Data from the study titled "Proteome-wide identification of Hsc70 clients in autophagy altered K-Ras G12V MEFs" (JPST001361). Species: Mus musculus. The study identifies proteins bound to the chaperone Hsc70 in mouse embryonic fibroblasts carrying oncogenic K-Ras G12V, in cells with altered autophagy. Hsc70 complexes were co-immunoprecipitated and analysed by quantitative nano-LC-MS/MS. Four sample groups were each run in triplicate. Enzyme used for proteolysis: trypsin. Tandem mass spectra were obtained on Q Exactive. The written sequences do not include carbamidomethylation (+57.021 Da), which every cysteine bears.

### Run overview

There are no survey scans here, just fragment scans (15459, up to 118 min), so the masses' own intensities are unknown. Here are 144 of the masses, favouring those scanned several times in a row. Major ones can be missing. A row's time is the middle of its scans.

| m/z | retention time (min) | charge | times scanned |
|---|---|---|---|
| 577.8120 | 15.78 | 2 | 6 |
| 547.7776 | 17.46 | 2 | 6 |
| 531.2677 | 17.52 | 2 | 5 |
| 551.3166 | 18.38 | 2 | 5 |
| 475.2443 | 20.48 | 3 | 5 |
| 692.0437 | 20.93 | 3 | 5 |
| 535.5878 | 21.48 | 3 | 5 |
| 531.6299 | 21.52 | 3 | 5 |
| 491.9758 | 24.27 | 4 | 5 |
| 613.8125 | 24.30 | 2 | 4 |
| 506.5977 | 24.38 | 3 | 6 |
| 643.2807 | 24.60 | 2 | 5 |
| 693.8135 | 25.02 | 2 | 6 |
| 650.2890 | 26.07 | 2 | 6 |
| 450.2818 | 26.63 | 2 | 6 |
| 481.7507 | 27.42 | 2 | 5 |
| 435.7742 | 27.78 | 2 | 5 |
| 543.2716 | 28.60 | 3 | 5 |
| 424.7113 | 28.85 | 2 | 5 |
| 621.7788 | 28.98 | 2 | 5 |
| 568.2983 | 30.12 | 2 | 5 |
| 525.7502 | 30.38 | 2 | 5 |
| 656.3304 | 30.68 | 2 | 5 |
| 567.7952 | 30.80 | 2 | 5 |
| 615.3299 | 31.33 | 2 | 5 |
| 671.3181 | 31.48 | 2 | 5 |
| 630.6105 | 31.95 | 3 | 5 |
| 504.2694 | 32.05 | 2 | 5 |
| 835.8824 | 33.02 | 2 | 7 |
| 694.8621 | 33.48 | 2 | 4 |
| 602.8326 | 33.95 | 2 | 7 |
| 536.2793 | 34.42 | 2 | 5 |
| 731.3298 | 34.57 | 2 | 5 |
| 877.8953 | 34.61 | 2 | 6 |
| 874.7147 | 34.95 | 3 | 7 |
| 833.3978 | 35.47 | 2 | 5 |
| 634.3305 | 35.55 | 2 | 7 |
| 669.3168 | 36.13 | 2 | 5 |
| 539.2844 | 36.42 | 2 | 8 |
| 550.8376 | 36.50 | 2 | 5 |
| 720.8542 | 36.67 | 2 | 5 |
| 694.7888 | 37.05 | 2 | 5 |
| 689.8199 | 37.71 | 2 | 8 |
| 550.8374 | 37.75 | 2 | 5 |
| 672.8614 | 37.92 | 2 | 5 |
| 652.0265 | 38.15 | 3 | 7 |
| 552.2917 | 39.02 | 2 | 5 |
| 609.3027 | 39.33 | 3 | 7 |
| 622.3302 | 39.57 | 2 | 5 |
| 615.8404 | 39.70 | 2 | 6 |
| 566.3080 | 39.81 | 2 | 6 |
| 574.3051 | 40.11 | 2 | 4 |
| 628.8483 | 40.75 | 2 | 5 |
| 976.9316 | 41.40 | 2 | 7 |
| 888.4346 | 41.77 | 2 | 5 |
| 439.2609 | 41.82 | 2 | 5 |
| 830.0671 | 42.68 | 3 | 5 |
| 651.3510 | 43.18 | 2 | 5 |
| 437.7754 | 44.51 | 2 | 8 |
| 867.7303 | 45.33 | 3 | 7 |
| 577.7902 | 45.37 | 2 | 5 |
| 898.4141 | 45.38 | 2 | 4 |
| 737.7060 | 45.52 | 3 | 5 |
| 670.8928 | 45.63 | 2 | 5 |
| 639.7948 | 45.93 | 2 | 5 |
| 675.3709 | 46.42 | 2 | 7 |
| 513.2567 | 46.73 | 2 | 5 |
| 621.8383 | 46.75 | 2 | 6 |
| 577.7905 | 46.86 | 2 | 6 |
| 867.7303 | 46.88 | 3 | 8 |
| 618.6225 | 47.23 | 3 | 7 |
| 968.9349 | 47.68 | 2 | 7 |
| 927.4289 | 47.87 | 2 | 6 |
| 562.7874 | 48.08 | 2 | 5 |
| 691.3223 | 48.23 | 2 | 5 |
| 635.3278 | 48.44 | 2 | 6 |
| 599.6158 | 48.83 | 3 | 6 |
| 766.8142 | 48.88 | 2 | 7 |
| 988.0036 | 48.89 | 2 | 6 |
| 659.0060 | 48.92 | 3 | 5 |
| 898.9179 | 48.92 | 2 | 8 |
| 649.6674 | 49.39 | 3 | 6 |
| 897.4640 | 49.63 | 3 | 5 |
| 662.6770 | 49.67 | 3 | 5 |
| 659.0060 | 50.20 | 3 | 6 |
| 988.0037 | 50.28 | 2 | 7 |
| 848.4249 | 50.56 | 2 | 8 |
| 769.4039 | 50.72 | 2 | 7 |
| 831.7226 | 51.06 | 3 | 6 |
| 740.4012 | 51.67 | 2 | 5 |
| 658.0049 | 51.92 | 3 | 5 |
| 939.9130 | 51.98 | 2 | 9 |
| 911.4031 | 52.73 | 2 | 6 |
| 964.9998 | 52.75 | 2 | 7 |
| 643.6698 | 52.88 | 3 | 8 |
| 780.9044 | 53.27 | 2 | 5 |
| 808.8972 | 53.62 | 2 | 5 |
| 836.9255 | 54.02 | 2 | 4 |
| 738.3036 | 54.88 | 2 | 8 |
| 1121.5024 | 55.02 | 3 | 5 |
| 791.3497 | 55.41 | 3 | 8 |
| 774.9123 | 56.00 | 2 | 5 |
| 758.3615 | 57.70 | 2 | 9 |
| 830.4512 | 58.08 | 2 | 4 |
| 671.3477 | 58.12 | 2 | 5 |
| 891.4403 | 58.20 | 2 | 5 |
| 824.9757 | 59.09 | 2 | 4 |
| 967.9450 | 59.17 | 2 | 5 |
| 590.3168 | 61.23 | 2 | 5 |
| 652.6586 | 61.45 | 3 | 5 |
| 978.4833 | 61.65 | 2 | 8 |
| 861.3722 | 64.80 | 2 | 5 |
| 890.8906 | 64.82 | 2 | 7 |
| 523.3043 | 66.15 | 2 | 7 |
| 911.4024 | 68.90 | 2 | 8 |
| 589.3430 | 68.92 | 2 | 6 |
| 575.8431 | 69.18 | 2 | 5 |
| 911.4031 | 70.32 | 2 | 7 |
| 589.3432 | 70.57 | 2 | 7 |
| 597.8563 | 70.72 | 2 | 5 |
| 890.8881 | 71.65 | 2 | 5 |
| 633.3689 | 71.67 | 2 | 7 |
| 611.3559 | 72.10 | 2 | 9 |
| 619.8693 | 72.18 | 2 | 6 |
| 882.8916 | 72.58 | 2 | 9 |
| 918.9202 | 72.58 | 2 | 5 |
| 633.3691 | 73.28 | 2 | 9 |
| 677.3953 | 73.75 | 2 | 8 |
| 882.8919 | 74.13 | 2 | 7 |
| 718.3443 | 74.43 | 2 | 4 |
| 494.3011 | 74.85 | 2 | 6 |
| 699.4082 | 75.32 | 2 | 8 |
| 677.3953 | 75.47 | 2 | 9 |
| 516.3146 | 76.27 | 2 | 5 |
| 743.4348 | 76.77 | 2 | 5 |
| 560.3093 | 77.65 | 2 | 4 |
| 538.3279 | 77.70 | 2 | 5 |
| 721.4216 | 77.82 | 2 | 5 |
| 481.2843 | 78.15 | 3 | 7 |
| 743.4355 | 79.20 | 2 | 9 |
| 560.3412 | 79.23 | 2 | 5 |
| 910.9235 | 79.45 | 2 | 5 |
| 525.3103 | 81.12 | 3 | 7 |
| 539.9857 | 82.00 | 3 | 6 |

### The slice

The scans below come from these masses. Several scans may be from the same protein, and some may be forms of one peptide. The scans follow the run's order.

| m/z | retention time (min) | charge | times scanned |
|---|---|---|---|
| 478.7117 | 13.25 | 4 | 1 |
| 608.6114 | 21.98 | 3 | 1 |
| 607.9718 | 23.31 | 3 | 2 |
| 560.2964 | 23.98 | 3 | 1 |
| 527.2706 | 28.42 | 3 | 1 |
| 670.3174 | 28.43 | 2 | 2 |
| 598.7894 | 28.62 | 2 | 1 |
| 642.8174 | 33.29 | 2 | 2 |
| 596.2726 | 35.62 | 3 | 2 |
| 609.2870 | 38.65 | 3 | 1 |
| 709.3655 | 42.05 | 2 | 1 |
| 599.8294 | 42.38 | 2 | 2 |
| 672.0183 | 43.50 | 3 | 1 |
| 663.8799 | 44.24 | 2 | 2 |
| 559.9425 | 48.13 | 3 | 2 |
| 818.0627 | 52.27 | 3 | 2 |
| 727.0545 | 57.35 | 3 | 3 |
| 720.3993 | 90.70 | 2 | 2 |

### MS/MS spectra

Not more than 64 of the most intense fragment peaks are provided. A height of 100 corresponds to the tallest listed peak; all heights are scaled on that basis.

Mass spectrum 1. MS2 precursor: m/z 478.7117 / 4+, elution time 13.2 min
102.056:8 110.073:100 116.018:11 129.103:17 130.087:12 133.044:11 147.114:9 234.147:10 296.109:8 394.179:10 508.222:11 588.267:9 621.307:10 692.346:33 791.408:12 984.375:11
Match: CYRCGETGHVAINCSK - confident, 99%
Assignments:
- imm E, 102.056
- imm H, 110.073
- y1-18, 129.103
- y1-17, 130.087
- a1, 133.044
- y1, 147.114
- y2, 234.147
- a2, 296.109
- y3, 394.179
- y4, 508.222
- y5, 621.307
- y6, 692.346
- y7, 791.408
- b8, 984.375

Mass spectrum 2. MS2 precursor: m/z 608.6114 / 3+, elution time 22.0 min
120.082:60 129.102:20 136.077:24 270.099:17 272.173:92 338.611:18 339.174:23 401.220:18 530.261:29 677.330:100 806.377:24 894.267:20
Match: VSHQGYGSTTEFEEPR - fairly confident, 90%
Assignments:
- imm F, 120.082
- imm Y, 136.077
- y2, 272.173
- y5(2+), 339.174
- y3, 401.220
- y4, 530.261
- y5, 677.330
- y6, 806.377

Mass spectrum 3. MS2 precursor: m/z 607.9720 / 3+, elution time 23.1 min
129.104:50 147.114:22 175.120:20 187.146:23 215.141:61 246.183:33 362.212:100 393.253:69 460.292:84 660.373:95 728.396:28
Match: KTQEQLASEM(ox)AELTAR - fairly confident, 90%
Assignments:
- y1, 175.120
- y4, 460.292
- y6, 660.373
- b6, 728.396

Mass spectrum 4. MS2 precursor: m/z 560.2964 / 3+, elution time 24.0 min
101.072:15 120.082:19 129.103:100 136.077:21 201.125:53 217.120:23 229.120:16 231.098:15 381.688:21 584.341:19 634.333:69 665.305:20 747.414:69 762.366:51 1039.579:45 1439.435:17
Match: RSGVAYIVAPSGSTADK - fairly confident, 90%
Assignments:
- y1-18, 129.103
- imm Y, 136.077
- y8(2+), 381.688
- b6, 634.333
- y7, 665.305
- b7, 747.414
- y8, 762.366

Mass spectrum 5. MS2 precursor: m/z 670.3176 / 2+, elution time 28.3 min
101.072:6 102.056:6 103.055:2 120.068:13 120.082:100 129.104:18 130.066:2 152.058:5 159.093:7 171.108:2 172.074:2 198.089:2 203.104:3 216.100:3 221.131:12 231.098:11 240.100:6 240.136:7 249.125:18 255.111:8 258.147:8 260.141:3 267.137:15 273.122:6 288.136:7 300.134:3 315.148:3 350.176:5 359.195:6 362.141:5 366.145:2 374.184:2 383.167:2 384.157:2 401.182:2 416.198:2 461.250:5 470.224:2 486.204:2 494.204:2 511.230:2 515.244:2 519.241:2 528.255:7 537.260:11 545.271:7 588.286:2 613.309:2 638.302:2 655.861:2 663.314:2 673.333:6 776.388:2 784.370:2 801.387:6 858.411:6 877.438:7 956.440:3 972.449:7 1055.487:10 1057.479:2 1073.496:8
Match: KETWQQGNTFT - confident, 99%
Assignments:
- imm Q, 101.072
- y1-18, 102.056
- imm F, 120.082
- imm W, 159.093
- int(GN), 172.074
- int(NT-18), 198.089
- int(ET-28), 203.104
- int(NT), 216.100
- int(ET), 231.098
- b2-18, 240.136
- y2-18, 249.125
- int(GNT-18), 255.111
- b2, 258.147
- int(TW-28), 260.141
- y2, 267.137
- int(GNT), 273.122
- int(TW), 288.136
- int(WQ), 315.148
- y3-18, 350.176
- b3, 359.195
- b4-17, 528.255
- b9(2+), 537.260
- b4, 545.271
- b5, 673.333
- b6-17, 784.370
- b6, 801.387
- b7, 858.411
- b8, 972.449
- b9-18, 1055.487
- b9, 1073.496

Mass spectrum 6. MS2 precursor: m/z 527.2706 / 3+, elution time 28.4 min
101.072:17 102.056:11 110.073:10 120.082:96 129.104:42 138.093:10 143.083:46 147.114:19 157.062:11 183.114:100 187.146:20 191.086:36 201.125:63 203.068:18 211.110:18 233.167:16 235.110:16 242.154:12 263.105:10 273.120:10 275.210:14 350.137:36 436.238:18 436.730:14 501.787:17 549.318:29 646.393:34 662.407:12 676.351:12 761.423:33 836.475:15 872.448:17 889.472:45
Match: EVSDFIQDSGQVKK - confident, 99%
Assignments:
- imm Q, 101.072
- a1, 102.056
- imm F, 120.082
- y1-18, 129.104
- y1, 147.114
- a2, 201.125
- int(SD), 203.068
- b2-18, 211.110
- int(DF-28), 235.110
- int(IQ), 242.154
- int(DF), 263.105
- int(SGQ), 273.120
- y2, 275.210
- int(SDF), 350.137
- y8-18(2+), 436.238
- y8-17(2+), 436.730
- y9(2+), 501.787
- y6, 646.393
- y12(2+), 676.351
- y7, 761.423
- y8-17, 872.448

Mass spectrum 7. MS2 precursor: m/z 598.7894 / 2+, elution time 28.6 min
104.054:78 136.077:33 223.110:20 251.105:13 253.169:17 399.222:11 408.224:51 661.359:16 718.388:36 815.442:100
Match: YSMPGTLNSRA - fairly confident, 90%
Assignments:
- imm M, 104.054
- imm Y, 136.077
- a2, 223.110
- b2, 251.105
- y8-18(2+), 399.222
- y8(2+), 408.224
- y7, 718.388
- y8, 815.442

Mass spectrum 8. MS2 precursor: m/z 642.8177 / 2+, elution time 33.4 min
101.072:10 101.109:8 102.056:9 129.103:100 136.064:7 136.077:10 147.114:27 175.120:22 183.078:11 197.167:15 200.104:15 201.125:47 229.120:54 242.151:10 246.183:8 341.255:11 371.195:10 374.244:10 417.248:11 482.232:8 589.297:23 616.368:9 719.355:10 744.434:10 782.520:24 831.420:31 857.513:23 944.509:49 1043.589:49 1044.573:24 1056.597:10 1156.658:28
Match: none found

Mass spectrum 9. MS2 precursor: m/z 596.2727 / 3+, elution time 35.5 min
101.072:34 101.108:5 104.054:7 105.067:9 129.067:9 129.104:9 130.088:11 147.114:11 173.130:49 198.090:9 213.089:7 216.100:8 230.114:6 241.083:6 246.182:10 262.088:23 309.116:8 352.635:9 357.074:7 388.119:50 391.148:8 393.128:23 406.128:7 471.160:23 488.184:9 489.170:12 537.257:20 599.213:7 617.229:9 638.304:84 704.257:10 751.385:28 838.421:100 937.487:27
Match: EEM(ox)TQSQVSITCMVK - confident, 99%
Assignments:
- imm Q, 101.072
- imm K, 101.108
- imm M, 104.054
- y1-18, 129.104
- y1-17, 130.088
- y1, 147.114
- int(QS-18), 198.090
- int(QS), 216.100
- int(TQ), 230.114
- b2-18, 241.083
- y2, 246.182
- int(TC), 262.088
- b3-18, 388.119
- int(CMV), 391.148
- int(TCM), 393.128
- b3, 406.128
- b4-18, 489.170
- y4, 537.257
- b5-18, 617.229
- y5, 638.304
- b6-18, 704.257
- y6, 751.385
- y7, 838.421
- y8, 937.487

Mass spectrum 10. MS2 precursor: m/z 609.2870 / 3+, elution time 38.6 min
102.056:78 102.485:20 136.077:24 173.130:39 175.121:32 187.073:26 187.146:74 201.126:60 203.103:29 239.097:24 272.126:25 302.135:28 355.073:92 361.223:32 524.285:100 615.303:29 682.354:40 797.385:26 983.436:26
Match: TEAAEIVEGEDSAYSVR - confident, 99%
Assignments:
- imm E, 102.056
- imm Y, 136.077
- y1, 175.121
- int(EG), 187.073
- a2, 203.103
- int(EAA), 272.126
- b3, 302.135
- y3, 361.223
- y4, 524.285
- b6, 615.303
- y6, 682.354
- y7, 797.385
- y9, 983.436

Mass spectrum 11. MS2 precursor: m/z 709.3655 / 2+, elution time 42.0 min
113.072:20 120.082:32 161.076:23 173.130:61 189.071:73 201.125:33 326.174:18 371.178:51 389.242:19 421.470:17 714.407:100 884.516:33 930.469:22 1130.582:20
Match: GMVTVTDPDLIEK - fairly confident, 90%
Assignments:
- a2, 161.076
- int(VT-28), 173.130
- b2, 189.071
- int(VT), 201.125
- int(PDL), 326.174
- b4-18, 371.178
- y3, 389.242
- y6, 714.407
- y8, 930.469
- y10, 1130.582

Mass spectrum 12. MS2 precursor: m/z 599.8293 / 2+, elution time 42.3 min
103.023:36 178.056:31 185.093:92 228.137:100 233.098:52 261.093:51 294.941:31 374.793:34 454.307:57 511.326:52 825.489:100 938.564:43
Match: EMLNISGPPLK - fairly confident, 90%
Assignments:
- int(LN), 228.137
- a2, 233.098
- b2, 261.093
- y4, 454.307
- y5, 511.326
- y8, 825.489
- y9, 938.564

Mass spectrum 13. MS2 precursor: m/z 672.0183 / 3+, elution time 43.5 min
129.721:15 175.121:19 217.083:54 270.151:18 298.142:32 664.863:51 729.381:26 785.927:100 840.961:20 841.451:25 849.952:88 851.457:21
Match: DTVQLETLELPQGCVRR - fairly confident, 90%
Assignments:
- y1, 175.121
- b2, 217.083
- b3-18, 298.142
- y11(2+), 664.863
- y12(2+), 729.381
- y13(2+), 785.927
- y14-18(2+), 840.961
- y14-17(2+), 841.451
- y14(2+), 849.952

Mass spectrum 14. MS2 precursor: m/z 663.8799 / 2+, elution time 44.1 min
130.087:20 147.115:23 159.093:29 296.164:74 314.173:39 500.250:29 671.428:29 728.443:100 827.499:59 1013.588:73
Match: (ac)-ASIWVGPRGTIK - fairly confident, 90%
Assignments:
- y1-17, 130.087
- y1, 147.115
- imm W, 159.093
- b3-18, 296.164
- b3, 314.173
- b4, 500.250
- y6, 671.428
- y7, 728.443
- y8, 827.499
- y9, 1013.588

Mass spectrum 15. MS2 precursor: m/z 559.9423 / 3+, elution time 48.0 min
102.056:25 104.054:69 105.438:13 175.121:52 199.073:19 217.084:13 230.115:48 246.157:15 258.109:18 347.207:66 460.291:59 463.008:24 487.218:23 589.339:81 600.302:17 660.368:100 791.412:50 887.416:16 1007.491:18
Against scan 3, this peptide measures about 144.09 Da lighter. Shared peaks include scan 3's y1, y4 and y6.
Match: TQEQLASEMAELTAR - confident, 99%
Assignments:
- imm E, 102.056
- imm M, 104.054
- y1, 175.121
- int(SE-18), 199.073
- int(SE), 217.084
- b2, 230.115
- y2, 246.157
- int(QE), 258.109
- y3, 347.207
- y4, 460.291
- b4, 487.218
- y5, 589.339
- b5, 600.302
- y6, 660.368
- y7, 791.412
- b8, 887.416
- y9, 1007.491

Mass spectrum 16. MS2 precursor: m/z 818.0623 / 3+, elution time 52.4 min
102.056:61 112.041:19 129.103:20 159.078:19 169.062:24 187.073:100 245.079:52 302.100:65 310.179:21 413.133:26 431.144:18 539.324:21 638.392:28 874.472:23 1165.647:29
Match: (ac)-SGEDEQQEQTIAEDLVVTKYK - fairly confident, 90%
Assignments:
- a1, 102.056
- y1-18, 129.103
- a2, 159.078
- b2-18, 169.062
- b2, 187.073
- int(ED), 245.079
- int(GED), 302.100
- y2, 310.179
- b4-18, 413.133
- b4, 431.144
- y4, 539.324
- y5, 638.392
- y15-17(2+), 874.472
- y10, 1165.647

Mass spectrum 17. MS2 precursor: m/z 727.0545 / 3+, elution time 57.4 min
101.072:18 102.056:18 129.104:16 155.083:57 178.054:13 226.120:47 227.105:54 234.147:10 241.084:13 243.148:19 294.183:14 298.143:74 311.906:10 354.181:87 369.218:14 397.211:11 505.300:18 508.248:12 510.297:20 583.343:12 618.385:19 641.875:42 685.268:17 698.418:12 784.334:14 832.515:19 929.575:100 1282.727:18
Match: EEEPEAVLPGAQPTLISAISK - fairly confident, 90%
Assignments:
- imm Q, 101.072
- a1, 102.056
- y1-18, 129.104
- int(PGA), 226.120
- y2, 234.147
- b2-18, 241.084
- int(PEA), 298.143
- int(PGAQ), 354.181
- int(PEAV), 397.211
- y5, 505.300
- int(PEAVL), 510.297
- int(PTLISA), 583.343
- y6, 618.385
- y13(2+), 641.875
- b6, 685.268
- y14(2+), 698.418
- b7, 784.334
- y8, 832.515
- y9, 929.575
- y13, 1282.727

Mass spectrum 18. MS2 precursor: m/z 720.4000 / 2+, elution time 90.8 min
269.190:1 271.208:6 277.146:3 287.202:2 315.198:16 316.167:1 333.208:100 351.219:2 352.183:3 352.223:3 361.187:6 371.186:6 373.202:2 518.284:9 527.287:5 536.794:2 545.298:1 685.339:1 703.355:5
Match: none found

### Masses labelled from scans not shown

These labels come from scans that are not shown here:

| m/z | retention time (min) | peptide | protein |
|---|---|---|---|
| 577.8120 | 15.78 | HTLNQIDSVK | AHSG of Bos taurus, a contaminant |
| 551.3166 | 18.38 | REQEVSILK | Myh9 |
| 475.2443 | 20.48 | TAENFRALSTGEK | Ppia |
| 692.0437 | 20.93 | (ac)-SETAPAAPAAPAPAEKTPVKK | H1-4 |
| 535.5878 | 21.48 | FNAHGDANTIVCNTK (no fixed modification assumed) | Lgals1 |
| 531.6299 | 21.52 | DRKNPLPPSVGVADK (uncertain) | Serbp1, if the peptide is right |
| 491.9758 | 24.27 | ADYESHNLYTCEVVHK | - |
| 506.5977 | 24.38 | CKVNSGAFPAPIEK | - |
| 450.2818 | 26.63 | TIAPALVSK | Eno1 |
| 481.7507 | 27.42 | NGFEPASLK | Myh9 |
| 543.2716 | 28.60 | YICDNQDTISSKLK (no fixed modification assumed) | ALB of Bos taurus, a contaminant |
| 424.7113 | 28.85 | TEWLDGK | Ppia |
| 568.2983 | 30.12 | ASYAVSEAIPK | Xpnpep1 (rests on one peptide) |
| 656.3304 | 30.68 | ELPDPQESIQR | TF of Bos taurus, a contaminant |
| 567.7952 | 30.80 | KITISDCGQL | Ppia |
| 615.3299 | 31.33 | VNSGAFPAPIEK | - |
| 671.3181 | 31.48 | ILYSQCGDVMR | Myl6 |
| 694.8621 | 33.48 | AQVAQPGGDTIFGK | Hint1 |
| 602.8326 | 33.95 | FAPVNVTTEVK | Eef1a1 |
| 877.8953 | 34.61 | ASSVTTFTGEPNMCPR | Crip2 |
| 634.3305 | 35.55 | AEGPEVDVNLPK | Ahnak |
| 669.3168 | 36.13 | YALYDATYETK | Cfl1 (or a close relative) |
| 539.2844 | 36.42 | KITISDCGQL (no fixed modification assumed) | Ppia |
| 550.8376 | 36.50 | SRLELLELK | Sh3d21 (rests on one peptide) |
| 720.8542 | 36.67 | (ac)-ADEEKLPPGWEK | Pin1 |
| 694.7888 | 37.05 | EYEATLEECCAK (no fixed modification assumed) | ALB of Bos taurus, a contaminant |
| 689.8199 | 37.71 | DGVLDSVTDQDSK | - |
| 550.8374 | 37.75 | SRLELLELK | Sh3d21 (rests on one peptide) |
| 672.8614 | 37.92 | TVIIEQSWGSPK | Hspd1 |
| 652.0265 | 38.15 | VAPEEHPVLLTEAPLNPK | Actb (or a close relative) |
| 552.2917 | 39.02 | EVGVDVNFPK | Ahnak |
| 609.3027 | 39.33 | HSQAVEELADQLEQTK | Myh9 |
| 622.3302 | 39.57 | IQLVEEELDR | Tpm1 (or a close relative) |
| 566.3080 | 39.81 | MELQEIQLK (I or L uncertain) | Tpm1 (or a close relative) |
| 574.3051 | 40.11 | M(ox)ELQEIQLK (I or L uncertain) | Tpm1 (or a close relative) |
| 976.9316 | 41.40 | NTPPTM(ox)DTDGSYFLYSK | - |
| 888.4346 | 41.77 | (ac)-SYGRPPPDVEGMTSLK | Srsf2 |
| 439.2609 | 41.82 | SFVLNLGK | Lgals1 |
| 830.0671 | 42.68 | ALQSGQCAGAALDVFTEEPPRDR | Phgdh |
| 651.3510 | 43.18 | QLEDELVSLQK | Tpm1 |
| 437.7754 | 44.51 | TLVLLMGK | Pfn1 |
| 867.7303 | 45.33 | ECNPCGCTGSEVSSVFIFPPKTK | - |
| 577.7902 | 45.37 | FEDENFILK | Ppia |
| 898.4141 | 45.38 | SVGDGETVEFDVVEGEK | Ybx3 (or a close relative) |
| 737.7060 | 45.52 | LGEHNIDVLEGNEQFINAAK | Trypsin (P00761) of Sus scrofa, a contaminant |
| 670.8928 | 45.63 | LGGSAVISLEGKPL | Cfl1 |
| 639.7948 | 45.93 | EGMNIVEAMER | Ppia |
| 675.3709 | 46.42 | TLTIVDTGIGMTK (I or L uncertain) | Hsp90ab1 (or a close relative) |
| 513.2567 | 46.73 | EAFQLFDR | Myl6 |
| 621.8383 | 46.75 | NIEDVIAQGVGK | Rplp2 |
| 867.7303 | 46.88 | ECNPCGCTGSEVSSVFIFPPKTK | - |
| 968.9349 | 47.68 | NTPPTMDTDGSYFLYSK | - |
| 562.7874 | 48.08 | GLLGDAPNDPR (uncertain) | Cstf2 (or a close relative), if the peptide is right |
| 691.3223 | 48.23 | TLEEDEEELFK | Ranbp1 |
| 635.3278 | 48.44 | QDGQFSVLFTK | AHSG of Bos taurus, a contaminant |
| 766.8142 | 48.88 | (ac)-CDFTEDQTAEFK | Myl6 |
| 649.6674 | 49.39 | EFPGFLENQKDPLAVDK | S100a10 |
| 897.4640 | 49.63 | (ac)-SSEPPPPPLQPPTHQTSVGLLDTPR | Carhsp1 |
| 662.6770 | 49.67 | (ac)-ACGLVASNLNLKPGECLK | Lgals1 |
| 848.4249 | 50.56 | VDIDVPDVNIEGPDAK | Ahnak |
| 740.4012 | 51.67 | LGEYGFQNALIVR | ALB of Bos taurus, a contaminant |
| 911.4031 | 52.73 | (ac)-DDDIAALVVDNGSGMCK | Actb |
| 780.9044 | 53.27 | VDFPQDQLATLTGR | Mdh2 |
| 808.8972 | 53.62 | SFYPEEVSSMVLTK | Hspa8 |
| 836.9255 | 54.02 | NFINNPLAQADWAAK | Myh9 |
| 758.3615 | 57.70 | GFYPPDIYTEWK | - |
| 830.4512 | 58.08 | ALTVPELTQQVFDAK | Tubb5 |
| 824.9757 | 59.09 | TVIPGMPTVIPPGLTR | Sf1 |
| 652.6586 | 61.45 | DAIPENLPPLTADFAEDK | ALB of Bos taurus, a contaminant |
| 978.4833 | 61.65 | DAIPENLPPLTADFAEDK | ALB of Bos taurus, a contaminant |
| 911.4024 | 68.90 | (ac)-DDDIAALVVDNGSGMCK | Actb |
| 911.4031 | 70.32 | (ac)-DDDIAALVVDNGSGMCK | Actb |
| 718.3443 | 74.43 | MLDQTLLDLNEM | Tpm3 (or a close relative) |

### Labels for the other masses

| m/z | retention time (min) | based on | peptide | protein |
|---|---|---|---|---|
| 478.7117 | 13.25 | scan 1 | CYRCGETGHVAINCSK | Cnbp |
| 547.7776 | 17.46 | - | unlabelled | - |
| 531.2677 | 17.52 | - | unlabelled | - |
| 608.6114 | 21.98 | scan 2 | VSHQGYGSTTEFEEPR | Lrpap1 |
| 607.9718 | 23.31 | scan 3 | KTQEQLASEM(ox)AELTAR | Msn |
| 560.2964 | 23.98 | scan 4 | RSGVAYIVAPSGSTADK | Atic |
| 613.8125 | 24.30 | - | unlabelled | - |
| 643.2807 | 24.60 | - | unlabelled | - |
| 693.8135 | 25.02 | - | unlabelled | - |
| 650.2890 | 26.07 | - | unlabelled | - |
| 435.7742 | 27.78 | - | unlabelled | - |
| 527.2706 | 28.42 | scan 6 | EVSDFIQDSGQVKK | Spag7 |
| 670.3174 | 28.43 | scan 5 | KETWQQGNTFT | - |
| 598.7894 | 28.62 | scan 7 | YSMPGTLNSRA | Pdlim2 |
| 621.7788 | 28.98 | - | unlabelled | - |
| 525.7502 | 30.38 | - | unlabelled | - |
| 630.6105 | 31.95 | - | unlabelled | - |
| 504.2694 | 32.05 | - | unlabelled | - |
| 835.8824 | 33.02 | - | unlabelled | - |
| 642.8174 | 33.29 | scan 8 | unlabelled | - |
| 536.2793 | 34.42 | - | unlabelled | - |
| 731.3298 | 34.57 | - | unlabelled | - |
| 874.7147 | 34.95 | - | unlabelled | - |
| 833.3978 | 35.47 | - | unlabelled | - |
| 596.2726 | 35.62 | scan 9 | EEM(ox)TQSQVSITCMVK | - |
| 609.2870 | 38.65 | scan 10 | TEAAEIVEGEDSAYSVR | Flnc |
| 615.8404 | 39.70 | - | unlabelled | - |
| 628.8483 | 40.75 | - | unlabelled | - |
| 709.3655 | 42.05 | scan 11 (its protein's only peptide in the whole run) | GMVTVTDPDLIEK | Uba6 (rests on one peptide) |
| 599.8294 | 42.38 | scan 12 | EMLNISGPPLK | Lap3 |
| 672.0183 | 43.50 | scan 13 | DTVQLETLELPQGCVRR | Fkbp10 |
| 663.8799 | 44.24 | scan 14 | (ac)-ASIWVGPRGTIK | Anxa3 |
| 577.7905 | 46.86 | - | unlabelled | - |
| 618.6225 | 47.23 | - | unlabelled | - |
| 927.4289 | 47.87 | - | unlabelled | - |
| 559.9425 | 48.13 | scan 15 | TQEQLASEMAELTAR | Msn |
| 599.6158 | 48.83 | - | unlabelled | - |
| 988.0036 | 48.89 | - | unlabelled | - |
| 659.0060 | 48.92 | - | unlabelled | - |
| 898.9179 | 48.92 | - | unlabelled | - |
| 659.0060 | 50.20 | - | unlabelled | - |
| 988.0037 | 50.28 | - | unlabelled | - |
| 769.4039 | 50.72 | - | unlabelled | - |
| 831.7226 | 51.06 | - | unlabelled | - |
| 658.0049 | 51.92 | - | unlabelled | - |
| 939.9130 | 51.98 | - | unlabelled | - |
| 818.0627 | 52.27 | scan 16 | (ac)-SGEDEQQEQTIAEDLVVTKYK | Pa2g4 |
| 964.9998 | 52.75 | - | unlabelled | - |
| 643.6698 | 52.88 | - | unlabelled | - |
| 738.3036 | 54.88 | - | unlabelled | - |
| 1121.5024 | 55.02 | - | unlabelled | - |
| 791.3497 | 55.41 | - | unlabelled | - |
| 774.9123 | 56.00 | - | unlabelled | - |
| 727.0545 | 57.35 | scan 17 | EEEPEAVLPGAQPTLISAISK | Fasn |
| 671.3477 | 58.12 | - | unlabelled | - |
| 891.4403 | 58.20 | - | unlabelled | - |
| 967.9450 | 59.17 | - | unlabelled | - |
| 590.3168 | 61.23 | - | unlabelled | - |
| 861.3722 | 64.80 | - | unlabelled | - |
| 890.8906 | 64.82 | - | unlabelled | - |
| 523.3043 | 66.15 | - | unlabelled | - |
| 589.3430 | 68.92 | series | probably a PEG-type polymer or detergent, one of a series 44.026 Da apart in neutral mass | - |
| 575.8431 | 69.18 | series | probably a PEG-type polymer or detergent, one of a series 44.026 Da apart in neutral mass | - |
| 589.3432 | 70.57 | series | probably a PEG-type polymer or detergent, one of a series 44.026 Da apart in neutral mass | - |
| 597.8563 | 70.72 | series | probably a PEG-type polymer or detergent, one of a series 44.026 Da apart in neutral mass | - |
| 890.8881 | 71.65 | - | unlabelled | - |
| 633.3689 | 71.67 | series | probably a PEG-type polymer or detergent, one of a series 44.026 Da apart in neutral mass | - |
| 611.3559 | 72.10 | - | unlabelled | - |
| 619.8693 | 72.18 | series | probably a PEG-type polymer or detergent, one of a series 44.026 Da apart in neutral mass | - |
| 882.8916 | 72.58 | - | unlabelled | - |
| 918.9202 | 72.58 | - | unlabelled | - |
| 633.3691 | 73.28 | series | probably a PEG-type polymer or detergent, one of a series 44.026 Da apart in neutral mass | - |
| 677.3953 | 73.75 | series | probably a PEG-type polymer or detergent, one of a series 44.026 Da apart in neutral mass | - |
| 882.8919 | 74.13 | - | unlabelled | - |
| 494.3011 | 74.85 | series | probably a PEG-type polymer or detergent, one of a series 44.026 Da apart in neutral mass | - |
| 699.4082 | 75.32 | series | probably a PEG-type polymer or detergent, one of a series 44.026 Da apart in neutral mass | - |
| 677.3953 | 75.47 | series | probably a PEG-type polymer or detergent, one of a series 44.026 Da apart in neutral mass | - |
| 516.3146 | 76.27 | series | probably a PEG-type polymer or detergent, one of a series 44.026 Da apart in neutral mass | - |
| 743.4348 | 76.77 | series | probably a PEG-type polymer or detergent, one of a series 44.026 Da apart in neutral mass | - |
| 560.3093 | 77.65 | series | probably a PEG-type polymer or detergent, one of a series 44.026 Da apart in neutral mass | - |
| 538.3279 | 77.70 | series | probably a PEG-type polymer or detergent, one of a series 44.026 Da apart in neutral mass | - |
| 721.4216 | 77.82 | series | probably a PEG-type polymer or detergent, one of a series 44.026 Da apart in neutral mass | - |
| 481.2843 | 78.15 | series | probably a PEG-type polymer or detergent, one of a series 44.026 Da apart in neutral mass | - |
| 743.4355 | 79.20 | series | probably a PEG-type polymer or detergent, one of a series 44.026 Da apart in neutral mass | - |
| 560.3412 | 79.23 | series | probably a PEG-type polymer or detergent, one of a series 44.026 Da apart in neutral mass | - |
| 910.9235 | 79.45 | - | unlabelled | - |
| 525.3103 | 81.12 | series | probably a PEG-type polymer or detergent, one of a series 44.026 Da apart in neutral mass | - |
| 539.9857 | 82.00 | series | probably a PEG-type polymer or detergent, one of a series 44.026 Da apart in neutral mass | - |
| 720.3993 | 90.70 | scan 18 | unlabelled | - |

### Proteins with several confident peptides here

- Scans 3 and 15: 2 peptides of Moesin (Msn, P26041). These scans cover residues 412-427 of its 577 residues.